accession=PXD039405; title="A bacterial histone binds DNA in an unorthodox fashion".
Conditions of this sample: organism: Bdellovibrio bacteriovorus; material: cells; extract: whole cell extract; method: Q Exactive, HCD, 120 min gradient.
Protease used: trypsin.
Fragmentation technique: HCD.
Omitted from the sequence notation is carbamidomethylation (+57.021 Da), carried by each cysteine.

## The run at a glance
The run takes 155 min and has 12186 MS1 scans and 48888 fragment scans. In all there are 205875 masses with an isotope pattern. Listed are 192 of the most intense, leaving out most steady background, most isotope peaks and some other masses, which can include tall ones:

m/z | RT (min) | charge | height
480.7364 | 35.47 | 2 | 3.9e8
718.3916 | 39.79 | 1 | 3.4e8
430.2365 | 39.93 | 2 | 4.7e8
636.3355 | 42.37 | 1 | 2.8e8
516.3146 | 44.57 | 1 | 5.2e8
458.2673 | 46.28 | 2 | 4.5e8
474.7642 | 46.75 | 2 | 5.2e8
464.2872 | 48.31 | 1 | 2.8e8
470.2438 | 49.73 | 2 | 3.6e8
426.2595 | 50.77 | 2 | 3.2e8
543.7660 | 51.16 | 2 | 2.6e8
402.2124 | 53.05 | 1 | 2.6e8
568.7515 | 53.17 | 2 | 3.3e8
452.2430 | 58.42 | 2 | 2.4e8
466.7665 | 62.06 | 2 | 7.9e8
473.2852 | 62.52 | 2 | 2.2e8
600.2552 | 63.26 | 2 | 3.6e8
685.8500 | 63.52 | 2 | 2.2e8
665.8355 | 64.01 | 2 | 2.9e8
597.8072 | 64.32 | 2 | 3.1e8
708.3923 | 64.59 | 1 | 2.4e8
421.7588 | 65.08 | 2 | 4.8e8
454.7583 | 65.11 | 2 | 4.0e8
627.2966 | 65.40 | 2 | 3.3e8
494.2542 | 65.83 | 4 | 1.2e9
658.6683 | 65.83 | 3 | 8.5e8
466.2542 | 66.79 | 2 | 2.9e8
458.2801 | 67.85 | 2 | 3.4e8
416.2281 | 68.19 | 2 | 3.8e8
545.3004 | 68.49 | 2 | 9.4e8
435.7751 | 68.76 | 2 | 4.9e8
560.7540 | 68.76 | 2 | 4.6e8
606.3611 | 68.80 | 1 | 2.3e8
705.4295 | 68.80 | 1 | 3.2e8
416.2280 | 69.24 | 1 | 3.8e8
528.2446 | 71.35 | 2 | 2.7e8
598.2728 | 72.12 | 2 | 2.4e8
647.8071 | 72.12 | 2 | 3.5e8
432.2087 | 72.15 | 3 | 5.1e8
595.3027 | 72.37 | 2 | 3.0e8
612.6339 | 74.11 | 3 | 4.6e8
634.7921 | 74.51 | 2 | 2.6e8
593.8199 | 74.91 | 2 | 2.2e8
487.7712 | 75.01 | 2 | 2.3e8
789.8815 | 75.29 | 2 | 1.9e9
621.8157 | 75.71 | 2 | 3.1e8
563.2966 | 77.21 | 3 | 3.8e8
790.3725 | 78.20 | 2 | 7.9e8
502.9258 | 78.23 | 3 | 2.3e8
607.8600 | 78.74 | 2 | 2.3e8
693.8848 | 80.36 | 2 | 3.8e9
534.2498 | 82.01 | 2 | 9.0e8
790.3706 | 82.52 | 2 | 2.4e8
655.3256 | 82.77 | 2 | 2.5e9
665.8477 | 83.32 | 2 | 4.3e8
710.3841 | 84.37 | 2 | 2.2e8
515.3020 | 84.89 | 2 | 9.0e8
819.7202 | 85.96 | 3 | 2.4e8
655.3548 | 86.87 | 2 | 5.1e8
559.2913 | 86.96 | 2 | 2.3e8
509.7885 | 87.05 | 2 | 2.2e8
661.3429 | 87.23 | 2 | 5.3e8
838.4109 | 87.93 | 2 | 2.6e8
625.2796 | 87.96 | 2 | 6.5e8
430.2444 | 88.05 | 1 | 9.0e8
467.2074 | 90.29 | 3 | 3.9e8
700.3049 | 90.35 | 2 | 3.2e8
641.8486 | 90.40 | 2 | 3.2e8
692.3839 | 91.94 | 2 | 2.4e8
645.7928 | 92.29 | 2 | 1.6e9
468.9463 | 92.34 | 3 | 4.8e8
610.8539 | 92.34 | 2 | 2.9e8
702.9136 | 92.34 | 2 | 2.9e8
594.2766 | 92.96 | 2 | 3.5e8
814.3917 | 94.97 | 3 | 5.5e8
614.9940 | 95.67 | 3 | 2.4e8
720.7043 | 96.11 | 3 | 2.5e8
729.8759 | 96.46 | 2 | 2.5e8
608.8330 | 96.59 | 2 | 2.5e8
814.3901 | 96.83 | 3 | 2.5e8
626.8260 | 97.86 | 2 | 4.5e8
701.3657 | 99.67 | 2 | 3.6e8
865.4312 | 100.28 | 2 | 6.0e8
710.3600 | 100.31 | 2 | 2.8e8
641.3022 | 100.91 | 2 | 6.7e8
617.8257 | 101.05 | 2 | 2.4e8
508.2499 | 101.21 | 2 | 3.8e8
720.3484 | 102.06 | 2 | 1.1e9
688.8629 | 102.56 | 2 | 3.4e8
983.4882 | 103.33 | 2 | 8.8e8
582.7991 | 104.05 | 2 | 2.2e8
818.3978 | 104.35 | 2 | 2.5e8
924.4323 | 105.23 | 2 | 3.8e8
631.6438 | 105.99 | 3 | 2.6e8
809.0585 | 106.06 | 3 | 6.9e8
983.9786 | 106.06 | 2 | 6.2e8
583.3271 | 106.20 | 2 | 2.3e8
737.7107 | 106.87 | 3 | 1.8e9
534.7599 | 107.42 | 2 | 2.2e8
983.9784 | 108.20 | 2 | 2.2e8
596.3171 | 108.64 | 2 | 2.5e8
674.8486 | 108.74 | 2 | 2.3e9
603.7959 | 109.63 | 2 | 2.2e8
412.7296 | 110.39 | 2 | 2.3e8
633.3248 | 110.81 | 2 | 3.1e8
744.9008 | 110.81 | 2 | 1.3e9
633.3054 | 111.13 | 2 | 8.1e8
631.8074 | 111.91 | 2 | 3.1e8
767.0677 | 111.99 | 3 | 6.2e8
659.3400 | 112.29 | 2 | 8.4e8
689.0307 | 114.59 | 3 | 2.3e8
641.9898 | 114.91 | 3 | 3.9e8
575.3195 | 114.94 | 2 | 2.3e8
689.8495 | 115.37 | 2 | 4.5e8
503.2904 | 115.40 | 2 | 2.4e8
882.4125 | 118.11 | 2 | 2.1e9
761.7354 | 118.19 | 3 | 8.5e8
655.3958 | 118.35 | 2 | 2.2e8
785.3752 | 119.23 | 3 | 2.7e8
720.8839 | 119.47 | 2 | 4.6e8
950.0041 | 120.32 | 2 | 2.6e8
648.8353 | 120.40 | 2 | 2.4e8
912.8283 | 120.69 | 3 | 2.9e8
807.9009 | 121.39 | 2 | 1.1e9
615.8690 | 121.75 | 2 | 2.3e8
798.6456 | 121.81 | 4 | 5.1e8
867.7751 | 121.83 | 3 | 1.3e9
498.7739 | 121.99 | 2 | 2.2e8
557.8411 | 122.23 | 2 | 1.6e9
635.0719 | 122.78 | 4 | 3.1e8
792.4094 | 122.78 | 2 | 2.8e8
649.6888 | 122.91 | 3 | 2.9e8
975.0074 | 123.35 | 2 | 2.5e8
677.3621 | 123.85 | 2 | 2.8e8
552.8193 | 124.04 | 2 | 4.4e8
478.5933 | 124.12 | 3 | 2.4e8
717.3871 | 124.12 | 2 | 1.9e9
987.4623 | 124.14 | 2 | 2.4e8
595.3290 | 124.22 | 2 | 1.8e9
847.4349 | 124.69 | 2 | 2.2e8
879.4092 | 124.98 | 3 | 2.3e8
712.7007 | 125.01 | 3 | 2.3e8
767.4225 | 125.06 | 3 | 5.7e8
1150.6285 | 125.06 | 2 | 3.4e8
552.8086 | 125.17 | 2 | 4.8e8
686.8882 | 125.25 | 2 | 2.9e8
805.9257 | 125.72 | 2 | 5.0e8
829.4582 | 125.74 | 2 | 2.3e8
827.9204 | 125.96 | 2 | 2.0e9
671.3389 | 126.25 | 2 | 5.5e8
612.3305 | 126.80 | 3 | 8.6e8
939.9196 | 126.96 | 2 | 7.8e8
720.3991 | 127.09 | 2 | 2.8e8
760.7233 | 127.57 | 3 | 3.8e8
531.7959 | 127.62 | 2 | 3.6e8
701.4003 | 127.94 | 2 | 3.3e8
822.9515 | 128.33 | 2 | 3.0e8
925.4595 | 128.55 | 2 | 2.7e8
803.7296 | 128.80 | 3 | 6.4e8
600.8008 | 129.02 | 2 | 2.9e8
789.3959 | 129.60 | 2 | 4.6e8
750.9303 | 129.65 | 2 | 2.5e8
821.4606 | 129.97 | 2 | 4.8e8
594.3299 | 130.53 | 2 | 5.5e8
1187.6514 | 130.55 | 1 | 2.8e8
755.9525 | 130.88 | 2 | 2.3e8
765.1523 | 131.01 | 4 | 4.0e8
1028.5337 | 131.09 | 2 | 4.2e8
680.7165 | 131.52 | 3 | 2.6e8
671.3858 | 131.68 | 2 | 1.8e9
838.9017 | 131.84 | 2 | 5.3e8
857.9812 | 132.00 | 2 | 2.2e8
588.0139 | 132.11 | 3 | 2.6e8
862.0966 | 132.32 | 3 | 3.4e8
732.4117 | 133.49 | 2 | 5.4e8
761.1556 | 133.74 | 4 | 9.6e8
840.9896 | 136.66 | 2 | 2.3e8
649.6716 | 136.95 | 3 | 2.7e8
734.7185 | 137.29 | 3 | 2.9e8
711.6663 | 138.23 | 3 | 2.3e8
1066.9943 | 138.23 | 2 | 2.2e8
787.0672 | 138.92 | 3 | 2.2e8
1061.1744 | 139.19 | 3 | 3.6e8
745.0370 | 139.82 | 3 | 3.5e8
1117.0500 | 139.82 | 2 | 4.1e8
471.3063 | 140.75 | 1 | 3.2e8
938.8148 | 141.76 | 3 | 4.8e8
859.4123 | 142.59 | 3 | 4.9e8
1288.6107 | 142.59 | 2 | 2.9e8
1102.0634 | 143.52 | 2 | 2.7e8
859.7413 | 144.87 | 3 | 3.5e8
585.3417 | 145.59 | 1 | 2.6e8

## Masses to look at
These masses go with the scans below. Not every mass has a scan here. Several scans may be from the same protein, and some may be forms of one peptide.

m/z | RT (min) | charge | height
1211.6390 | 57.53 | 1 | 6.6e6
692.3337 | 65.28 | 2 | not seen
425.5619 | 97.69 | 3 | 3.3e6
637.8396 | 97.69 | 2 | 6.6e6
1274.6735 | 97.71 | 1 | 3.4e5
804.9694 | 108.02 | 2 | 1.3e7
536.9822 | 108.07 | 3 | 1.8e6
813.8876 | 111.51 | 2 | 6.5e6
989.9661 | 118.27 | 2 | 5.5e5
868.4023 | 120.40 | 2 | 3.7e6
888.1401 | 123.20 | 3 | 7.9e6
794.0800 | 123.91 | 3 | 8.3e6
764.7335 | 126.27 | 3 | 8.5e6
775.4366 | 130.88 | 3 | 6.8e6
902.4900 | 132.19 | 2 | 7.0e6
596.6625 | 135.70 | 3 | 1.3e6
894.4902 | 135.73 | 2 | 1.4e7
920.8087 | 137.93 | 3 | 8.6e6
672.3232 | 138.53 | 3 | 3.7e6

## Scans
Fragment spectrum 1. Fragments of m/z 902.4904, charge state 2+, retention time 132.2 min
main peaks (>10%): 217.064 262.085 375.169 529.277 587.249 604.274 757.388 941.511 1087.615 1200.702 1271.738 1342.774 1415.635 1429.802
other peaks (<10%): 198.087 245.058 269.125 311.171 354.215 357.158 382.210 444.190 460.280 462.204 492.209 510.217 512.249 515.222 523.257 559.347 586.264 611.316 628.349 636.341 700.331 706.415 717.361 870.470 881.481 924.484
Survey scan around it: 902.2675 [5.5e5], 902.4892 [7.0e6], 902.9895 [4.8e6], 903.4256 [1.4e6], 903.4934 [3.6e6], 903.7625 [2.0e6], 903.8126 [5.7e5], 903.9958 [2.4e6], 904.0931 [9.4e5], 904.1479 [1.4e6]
Candidates, best first:
1. M[Oxidation]NLSAALPGNLFVELAK - 99%
Peak identities: b2-CH4SO (198.087), b2-NH3 (245.058), b2 (262.085), int(PGN) (269.125), b3-CH4SO (311.171), b3-H2O (357.158), b3 (375.169), int(LPGN) (382.210), b4-H2O (444.190), y4 (460.280), b4 (462.204), b5-H2O (515.222), int(PGNLF) (529.277), y5 (559.347), b6-H2O (586.264), b6-NH3 (587.249), b6 (604.274), int(PGNLFV) (628.349), b7-NH3 (700.331), y6 (706.415), b7 (717.361), y10 (1087.615), y11 (1200.702), y12 (1271.738), y13 (1342.774), y14 (1429.802)

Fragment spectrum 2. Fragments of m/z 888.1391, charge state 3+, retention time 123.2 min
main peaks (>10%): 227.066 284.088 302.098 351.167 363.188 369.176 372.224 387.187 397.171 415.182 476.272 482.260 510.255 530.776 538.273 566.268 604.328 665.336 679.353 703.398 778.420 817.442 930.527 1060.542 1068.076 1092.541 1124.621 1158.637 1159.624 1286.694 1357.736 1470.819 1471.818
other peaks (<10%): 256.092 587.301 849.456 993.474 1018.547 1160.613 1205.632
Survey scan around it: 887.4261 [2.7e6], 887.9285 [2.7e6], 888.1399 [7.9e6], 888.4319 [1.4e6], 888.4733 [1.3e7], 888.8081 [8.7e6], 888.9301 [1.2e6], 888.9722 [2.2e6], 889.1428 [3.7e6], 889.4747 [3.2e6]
Candidates, best first:
1. EDGLIVTNNHVIAGADIINVQLSEK - 99%
Peak identities: b2-H2O (227.066), b3-H2O (284.088), b3 (302.098), y3 (363.188), a4 (387.187), b4-H2O (397.171), b4 (415.182), y4 (476.272), b5-H2O (510.255), y5-NH3 (587.301), y5 (604.328), y6 (703.398), y7 (817.442), y8 (930.527), y19 2+ (1018.547), y20 2+ (1068.076), y21 2+ (1124.621), y10 (1158.637), y12 (1286.694), y13 (1357.736), y14 (1470.819), y14 isotope (1471.818)

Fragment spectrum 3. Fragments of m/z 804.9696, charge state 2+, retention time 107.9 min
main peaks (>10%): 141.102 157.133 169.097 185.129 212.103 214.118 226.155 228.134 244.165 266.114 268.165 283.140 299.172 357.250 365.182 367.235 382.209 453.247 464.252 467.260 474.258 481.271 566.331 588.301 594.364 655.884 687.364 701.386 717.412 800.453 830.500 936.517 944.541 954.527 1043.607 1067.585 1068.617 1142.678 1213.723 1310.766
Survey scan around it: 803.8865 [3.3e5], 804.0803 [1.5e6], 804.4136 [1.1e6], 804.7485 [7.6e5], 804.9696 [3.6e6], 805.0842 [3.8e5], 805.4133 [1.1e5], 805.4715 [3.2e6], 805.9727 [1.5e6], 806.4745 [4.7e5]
Candidates, best first:
1. AINPAVVNISTTAIPK - 99%
Peak identities: int(PA-CO) (141.102), a2 (157.133), int(PA) (169.097), b2 (185.129), int(NP) (212.103), int(VN) (214.118), y2-H2O (226.155), int(IN) (228.134), y2 (244.165), int(PAV) (268.165), int(NPA) (283.140), b3 (299.172), y3 (357.250), int(PAVV) (367.235), int(NPAV) (382.209), b5 (467.260), b6 (566.331), int(PAVVNI) (594.364), y13 2+ (655.884), y7 (717.412), y8 (830.500), y9 (944.541), y10 (1043.607), y11 (1142.678), y12 (1213.723), y13 (1310.766)

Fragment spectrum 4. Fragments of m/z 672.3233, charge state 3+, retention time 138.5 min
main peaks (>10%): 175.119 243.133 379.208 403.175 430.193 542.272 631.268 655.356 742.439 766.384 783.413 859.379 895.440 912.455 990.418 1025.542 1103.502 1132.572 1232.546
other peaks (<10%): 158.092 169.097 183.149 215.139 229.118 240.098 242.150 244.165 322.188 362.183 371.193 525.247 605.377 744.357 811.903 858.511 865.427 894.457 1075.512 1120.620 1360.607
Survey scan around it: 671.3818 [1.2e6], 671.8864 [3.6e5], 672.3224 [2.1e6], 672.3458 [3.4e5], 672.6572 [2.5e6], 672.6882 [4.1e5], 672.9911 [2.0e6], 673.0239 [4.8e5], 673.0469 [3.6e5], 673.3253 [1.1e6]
Candidates, best first:
1. MRDPMLDMLEQLYGFR - 99%
Peak identities: y1-NH3 (158.092), y1 (175.119), int(LE-CO) (215.139), int(LD) (229.118), int(QL) (242.150), int(LE) (243.133), y2 (322.188), y3-NH3 (362.183), int(LEQ) (371.193), y3 (379.208), b3 (403.175), b7 2+ (430.193), y4-NH3 (525.247), y4 (542.272), b5 (631.268), y5 (655.356), b6 (744.357), y6-NH3 (766.384), y6 (783.413), b7 (859.379), y7 (912.455), b8 (990.418), y8 (1025.542), a9 (1075.512), b9 (1103.502), b10 (1232.546), b11 (1360.607)

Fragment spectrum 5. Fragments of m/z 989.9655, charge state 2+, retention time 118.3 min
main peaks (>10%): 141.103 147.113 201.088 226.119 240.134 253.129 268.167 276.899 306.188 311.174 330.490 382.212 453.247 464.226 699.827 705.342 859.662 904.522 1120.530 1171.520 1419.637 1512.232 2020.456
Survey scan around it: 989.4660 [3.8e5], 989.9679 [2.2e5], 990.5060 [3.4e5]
Candidates, best first: no confident match

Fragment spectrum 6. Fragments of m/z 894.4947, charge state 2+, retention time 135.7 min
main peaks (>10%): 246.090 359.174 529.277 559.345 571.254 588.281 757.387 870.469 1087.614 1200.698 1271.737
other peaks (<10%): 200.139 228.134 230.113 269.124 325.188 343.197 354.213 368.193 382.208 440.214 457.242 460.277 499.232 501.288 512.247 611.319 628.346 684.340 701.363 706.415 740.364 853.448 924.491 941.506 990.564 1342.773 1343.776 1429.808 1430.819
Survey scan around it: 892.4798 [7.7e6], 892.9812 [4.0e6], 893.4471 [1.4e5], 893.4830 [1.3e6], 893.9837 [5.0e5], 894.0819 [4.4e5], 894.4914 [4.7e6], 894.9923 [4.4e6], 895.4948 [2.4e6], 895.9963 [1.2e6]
Against scan 1, this peptide measures about 15.99 Da lighter. Shared peaks include scan 1's y4, y5, y6, y10, y11, y12, y13 and y14. Moved by the same mass: scan 1's b2 to 246.090, b3 to 359.174, b6 to 588.281, b7 to 701.363.
Candidates, best first:
1. MNLSAALPGNLFVELAK - 90%
Peak identities: y2-H2O (200.139), int(NL) (228.134), int(SAA) (230.113), b2 (246.090), int(PGN) (269.124), int(LSAA) (343.197), b3 (359.174), int(LPGN) (382.208), y4 (460.277), b5-H2O (499.232), int(PGNLF) (529.277), y5 (559.345), b6-NH3 (571.254), b6 (588.281), int(PGNLFV) (628.346), b7-NH3 (684.340), b7 (701.363), y6 (706.415), y9 (990.564), y10 (1087.614), y11 (1200.698), y12 (1271.737), y13 (1342.773), y13 isotope (1343.776), y14 (1429.808), y14 isotope (1430.819)

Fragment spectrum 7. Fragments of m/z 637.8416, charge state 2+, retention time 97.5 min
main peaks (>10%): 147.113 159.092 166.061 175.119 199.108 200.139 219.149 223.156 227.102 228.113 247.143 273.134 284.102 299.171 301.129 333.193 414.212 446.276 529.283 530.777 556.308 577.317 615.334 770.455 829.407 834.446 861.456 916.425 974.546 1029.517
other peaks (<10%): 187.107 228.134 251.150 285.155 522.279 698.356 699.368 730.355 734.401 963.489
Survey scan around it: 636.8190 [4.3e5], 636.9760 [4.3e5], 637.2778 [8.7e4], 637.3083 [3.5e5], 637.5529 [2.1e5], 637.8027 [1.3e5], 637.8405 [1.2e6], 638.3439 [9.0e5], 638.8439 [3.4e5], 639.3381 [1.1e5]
Candidates, best first:
1. YHIANVMLWK - 85%
2. YHIANVMIWK - 10%
The I/L forms fit the peaks equally well.
Peak identities under the best match: y1 (147.113), Imm-W (159.092), int(HI-CO) (223.156), int(HI) (251.150), a2 (273.134), int(ANV) (285.155), int(IAN) (299.171), b2 (301.129), y2 (333.193), b3 (414.212), y3 (446.276), y9 2+ (556.308), y4 (577.317), b6 (698.356), b7 (829.407), y7 (861.456), y8 (974.546)

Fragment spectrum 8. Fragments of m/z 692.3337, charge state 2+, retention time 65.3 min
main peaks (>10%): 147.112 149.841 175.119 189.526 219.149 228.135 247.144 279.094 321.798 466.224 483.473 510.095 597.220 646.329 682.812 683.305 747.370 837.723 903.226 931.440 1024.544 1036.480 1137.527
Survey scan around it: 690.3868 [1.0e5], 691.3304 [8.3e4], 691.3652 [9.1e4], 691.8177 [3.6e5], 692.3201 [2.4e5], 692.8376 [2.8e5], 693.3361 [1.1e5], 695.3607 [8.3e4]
Candidates, best first: no confident match

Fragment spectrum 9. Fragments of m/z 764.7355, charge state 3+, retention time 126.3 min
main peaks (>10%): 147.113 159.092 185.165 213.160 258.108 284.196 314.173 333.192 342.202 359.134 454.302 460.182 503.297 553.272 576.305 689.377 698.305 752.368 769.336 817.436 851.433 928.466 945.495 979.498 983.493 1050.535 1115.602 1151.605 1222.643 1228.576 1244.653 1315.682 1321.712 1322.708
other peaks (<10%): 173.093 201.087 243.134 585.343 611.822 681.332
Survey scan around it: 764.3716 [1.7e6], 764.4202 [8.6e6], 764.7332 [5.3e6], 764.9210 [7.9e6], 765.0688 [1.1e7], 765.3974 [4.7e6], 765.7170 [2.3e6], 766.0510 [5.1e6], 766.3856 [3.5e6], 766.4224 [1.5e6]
Candidates, best first:
1. VLEATGWDVVAPANFHMPPLK - 90%
Peak identities: y1 (147.113), Imm-W (159.092), int(AT) (173.093), a2 (185.165), int(EA) (201.087), b2 (213.160), int(LE) (243.134), int(LEA) (314.173), b3 (342.202), int(GWD) (359.134), y4 (454.302), int(TGWD) (460.182), y10 2+ (576.305), y5 (585.343), y11 2+ (611.822), int(PANFHM) (698.305), y10 (1151.605), y11 (1222.643), y12 (1321.712), y12 isotope (1322.708)

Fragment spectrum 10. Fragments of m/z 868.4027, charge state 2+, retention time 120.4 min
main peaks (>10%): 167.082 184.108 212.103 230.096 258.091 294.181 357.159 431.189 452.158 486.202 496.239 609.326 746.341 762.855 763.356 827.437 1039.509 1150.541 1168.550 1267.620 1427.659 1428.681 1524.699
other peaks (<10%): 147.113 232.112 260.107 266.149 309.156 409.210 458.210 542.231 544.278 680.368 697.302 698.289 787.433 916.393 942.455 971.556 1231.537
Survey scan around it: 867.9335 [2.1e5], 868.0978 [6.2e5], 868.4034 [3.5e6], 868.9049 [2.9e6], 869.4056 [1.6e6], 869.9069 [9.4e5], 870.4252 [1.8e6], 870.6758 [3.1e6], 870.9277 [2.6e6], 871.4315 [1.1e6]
Candidates, best first:
1. PNPCVEPDFAISDFK - 70%
2. PNPCVEPDFALSDFK - 25%
The I/L forms fit the peaks equally well.
Peak identities under the best match: y1 (147.113), a2 (184.108), b2 (212.103), int(PC-CO) (230.096), int(CV-CO) (232.112), int(PC) (258.091), int(CV) (260.107), y2 (294.181), b3 (309.156), int(PCV) (357.159), y3 (409.210), int(PDFA) (431.189), b4-NH3 (452.158), int(PCVE) (486.202), y4 (496.239), int(PDFAI) (544.278), y5 (609.326), y6 (680.368), b6 (697.302), y13 2+ (762.855), y13 2+ isotope (763.356), y7 (827.437), y8 (942.455), y9 (1039.509), y10-H2O (1150.541), y10 (1168.550), y11 (1267.620), y12 (1427.659), y13 (1524.699)

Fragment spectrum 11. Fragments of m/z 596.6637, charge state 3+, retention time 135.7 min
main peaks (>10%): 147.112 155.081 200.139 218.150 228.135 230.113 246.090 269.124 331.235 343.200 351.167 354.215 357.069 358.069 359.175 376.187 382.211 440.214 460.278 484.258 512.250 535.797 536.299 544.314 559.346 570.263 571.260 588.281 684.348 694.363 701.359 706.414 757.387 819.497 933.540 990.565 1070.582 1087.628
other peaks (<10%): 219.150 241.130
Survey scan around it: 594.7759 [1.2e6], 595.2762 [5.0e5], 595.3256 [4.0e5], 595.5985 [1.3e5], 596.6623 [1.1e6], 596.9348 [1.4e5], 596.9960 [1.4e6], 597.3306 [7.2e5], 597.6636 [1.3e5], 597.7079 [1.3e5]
The same neutral mass as scan 6, at another charge and at about the same time. Recurring here: that scan's b2, b3, b6, b7, y4, y5, y6 and y9.
Candidates, best first:
1. MNLSAALPGNLFVELAK - 99%
Peak identities: y1 (147.112), int(PG) (155.081), y2-H2O (200.139), y2 (218.150), int(NL) (228.135), int(SAA) (230.113), b2 (246.090), int(PGN) (269.124), y3 (331.235), int(LSAA) (343.200), b3 (359.175), int(FVE) (376.187), int(LPGN) (382.211), y4 (460.278), y10-NH3 2+ (535.797), y10 2+ (544.314), y5 (559.346), b6-NH3 (571.260), b6 (588.281), b7 (701.359), y6 (706.414), y7 (819.497), y8 (933.540), y9 (990.565), y10-NH3 (1070.582)

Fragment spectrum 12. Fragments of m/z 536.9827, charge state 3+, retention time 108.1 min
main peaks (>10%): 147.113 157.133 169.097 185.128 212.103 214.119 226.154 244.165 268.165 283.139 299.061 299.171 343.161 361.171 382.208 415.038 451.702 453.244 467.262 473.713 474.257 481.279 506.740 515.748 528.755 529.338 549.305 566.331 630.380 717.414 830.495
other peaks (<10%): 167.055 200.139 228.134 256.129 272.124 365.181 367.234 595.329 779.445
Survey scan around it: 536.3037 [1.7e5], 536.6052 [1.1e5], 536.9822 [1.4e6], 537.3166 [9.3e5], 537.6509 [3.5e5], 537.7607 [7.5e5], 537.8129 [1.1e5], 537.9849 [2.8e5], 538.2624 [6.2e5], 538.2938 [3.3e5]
The same neutral mass as scan 3, at another charge and at about the same time. The peaks in common include that scan's b2, b3, b5, b6, y2, y7 and y8.
Candidates, best first:
1. AINPAVVNISTTAIPK - 99%
Peak identities: y1 (147.113), a2 (157.133), int(PA) (169.097), b2 (185.128), int(IN-CO) (200.139), int(NP) (212.103), int(VN) (214.119), y2-H2O (226.154), int(IN) (228.134), y2 (244.165), int(PAV) (268.165), int(NPA) (283.139), b3 (299.171), int(STTA) (361.171), int(PAVV) (367.234), int(NPAV) (382.208), b5 (467.262), int(PAVVN) (481.279), y5 (529.338), b6-NH3 (549.305), b6 (566.331), y6 (630.380), y7 (717.414), b8 (779.445), y8 (830.495)

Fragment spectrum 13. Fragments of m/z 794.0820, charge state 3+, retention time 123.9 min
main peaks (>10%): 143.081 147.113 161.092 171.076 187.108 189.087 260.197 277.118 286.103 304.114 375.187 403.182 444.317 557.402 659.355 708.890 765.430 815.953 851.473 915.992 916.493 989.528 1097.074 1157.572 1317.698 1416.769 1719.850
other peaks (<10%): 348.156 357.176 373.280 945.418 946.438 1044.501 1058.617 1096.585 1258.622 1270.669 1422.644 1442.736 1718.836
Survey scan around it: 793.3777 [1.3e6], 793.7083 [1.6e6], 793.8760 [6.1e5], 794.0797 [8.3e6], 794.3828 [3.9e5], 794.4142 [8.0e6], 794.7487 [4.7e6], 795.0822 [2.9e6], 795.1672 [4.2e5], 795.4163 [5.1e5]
Candidates, best first:
1. STDVFEATLVGSDERTDIALIK - 99%
Peak identities: y1 (147.113), a2 (161.092), b2-H2O (171.076), b2 (189.087), y2 (260.197), int(FE) (277.118), b3-H2O (286.103), b3 (304.114), int(FEA) (348.156), y3 (373.280), a4 (375.187), b4 (403.182), y4 (444.317), y5 (557.402), y12 2+ (659.355), y13 2+ (708.890), y14 2+ (765.430), y15 2+ (815.953), y16 2+ (851.473), y17 2+ (915.992), y17 2+ isotope (916.493), y18 2+ (989.528), y9 (1058.617), y20 2+ (1096.585), y12 (1317.698), y13 (1416.769)

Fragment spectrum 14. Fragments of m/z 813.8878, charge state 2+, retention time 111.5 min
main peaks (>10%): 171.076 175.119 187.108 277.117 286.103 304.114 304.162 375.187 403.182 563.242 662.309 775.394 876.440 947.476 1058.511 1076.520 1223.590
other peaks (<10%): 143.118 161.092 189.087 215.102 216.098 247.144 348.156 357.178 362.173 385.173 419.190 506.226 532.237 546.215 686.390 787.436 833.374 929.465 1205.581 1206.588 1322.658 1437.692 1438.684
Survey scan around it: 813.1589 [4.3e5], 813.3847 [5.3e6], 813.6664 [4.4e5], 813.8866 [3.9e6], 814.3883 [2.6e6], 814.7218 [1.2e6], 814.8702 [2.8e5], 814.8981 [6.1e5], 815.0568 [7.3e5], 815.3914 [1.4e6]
Candidates, best first:
1. STDVFEATLVGSDER picked at isotope +1 - 99%
Peak identities: a2 (161.092), b2-H2O (171.076), y1 (175.119), int(DV-CO) (187.108), b2 (189.087), int(DV) (215.102), int(VF) (247.144), int(FE) (277.117), b3-H2O (286.103), b3 (304.114), y2 (304.162), int(FEA) (348.156), int(DVF) (362.173), a4 (375.187), b4-H2O (385.173), b4 (403.182), y3 (419.190), b5-H2O (532.237), y5-NH3 (546.215), y5 (563.242), y6 (662.309), y7 (775.394), b8-H2O (833.374), y8 (876.440), y9-H2O (929.465), y9 (947.476), y10-H2O (1058.511), y10 (1076.520), y11-H2O (1205.581), y11-H2O isotope (1206.588), y11 (1223.590), y12 (1322.658), y13 (1437.692), y13 isotope (1438.684)

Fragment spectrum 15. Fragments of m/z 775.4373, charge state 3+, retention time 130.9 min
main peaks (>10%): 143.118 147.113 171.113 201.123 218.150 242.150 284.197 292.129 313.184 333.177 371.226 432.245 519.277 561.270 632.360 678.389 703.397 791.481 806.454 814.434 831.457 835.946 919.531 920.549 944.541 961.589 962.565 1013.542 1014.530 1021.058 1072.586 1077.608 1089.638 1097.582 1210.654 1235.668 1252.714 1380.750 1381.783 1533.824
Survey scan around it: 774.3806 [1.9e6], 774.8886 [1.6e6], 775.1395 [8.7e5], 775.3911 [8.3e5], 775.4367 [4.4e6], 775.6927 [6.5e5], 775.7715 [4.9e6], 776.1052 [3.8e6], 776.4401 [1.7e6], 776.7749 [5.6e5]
Candidates, best first:
1. AVLSGLIHGLQYQIQAISVDAK - 99%
Peak identities: a2 (143.118), y1 (147.113), b2 (171.113), y2-NH3 (201.123), y2 (218.150), int(LQ) (242.150), b3 (284.197), int(QY) (292.129), int(IQA) (313.184), y3 (333.177), b4 (371.226), y4 (432.245), y5 (519.277), y6 (632.360), y7 (703.397), b8 (791.481), y8-NH3 (814.434), y8 (831.457), y15 2+ (835.946), y9 (944.541), b10 (961.589), y19 2+ (1021.058), y10 (1072.586), y20 2+ (1077.608), b11 (1089.638), y11 (1235.668), b12 (1252.714), b13 (1380.750), y14 (1533.824)

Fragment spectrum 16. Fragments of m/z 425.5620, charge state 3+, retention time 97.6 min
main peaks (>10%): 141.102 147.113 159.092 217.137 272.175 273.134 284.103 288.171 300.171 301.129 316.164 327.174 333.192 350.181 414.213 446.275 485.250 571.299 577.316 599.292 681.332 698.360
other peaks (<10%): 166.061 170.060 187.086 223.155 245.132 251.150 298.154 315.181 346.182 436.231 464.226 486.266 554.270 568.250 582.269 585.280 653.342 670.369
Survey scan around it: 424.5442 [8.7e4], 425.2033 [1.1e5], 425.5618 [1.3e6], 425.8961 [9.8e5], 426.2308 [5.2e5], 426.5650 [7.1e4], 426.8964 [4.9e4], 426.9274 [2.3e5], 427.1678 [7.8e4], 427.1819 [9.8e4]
The same neutral mass as scan 7, at another charge and at about the same time. The peaks in common include that scan's b2, b3, b6, y1, y2, y3 and y4.
Candidates, best first:
1. YHIANVMLWK - 85%
2. YHIANVMIWK - 10%
The I/L forms fit the peaks equally well.
Peak identities under the best match: y1 (147.113), Imm-W (159.092), int(ML-CO) (217.137), int(HI-CO) (223.155), int(ML) (245.132), int(HI) (251.150), int(LW-CO) (272.175), a2 (273.134), int(LW) (300.171), b2 (301.129), y2-H2O (315.181), y2-NH3 (316.164), y2 (333.192), b3 (414.213), int(HIAN) (436.231), y3 (446.275), b4 (485.250), a5 (571.299), y4 (577.316), b5-NH3 (582.269), b5 (599.292), a6 (670.369), b6-NH3 (681.332), b6 (698.360)

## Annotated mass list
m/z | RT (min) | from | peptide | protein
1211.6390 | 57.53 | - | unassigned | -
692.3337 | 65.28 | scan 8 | unassigned | -
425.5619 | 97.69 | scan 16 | YHIANVMLWK | PA14 domain-containing protein (Q6MIH4)
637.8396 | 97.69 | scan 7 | YHIANVMLWK | PA14 domain-containing protein (Q6MIH4)
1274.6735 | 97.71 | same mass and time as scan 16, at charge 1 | YHIANVMLWK | PA14 domain-containing protein (Q6MIH4)
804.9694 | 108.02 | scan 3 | AINPAVVNISTTAIPK | algY
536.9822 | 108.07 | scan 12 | AINPAVVNISTTAIPK | algY
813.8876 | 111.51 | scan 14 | STDVFEATLVGSDER picked at isotope +1 | algY
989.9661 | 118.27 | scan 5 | unassigned | -
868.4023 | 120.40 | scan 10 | PNPCVEPDFAISDFK (I or L uncertain) | PA14 domain-containing protein (Q6MIH4)
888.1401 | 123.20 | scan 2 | EDGLIVTNNHVIAGADIINVQLSEK | algY
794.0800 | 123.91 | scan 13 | STDVFEATLVGSDERTDIALIK | algY
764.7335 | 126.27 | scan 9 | VLEATGWDVVAPANFHMPPLK | PA14 domain-containing protein (Q6MIH4)
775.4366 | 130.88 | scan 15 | AVLSGLIHGLQYQIQAISVDAK | PA14 domain-containing protein (Q6MIH4)
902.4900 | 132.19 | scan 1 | M[Oxidation]NLSAALPGNLFVELAK | algY
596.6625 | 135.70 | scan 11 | MNLSAALPGNLFVELAK | algY
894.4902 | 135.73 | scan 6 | MNLSAALPGNLFVELAK | algY
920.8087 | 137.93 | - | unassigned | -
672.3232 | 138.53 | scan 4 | MRDPMLDMLEQLYGFR | algY

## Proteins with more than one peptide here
- Scans 1, 2, 3, 4, 6, 11, 12, 13 and 14: 6 peptides of Probable periplasmic serine endoprotease DegP-like (algY, Q6MJH7). These scans cover residues 31-63, 68-83 and 107-153 of its 474 residues.
- Scans 7, 9, 10, 15 and 16: 4 peptides of PA14 domain-containing protein (Bd3184, Q6MIH4). These scans cover residues 227-236, 275-310 and 358-379 of its 392 residues.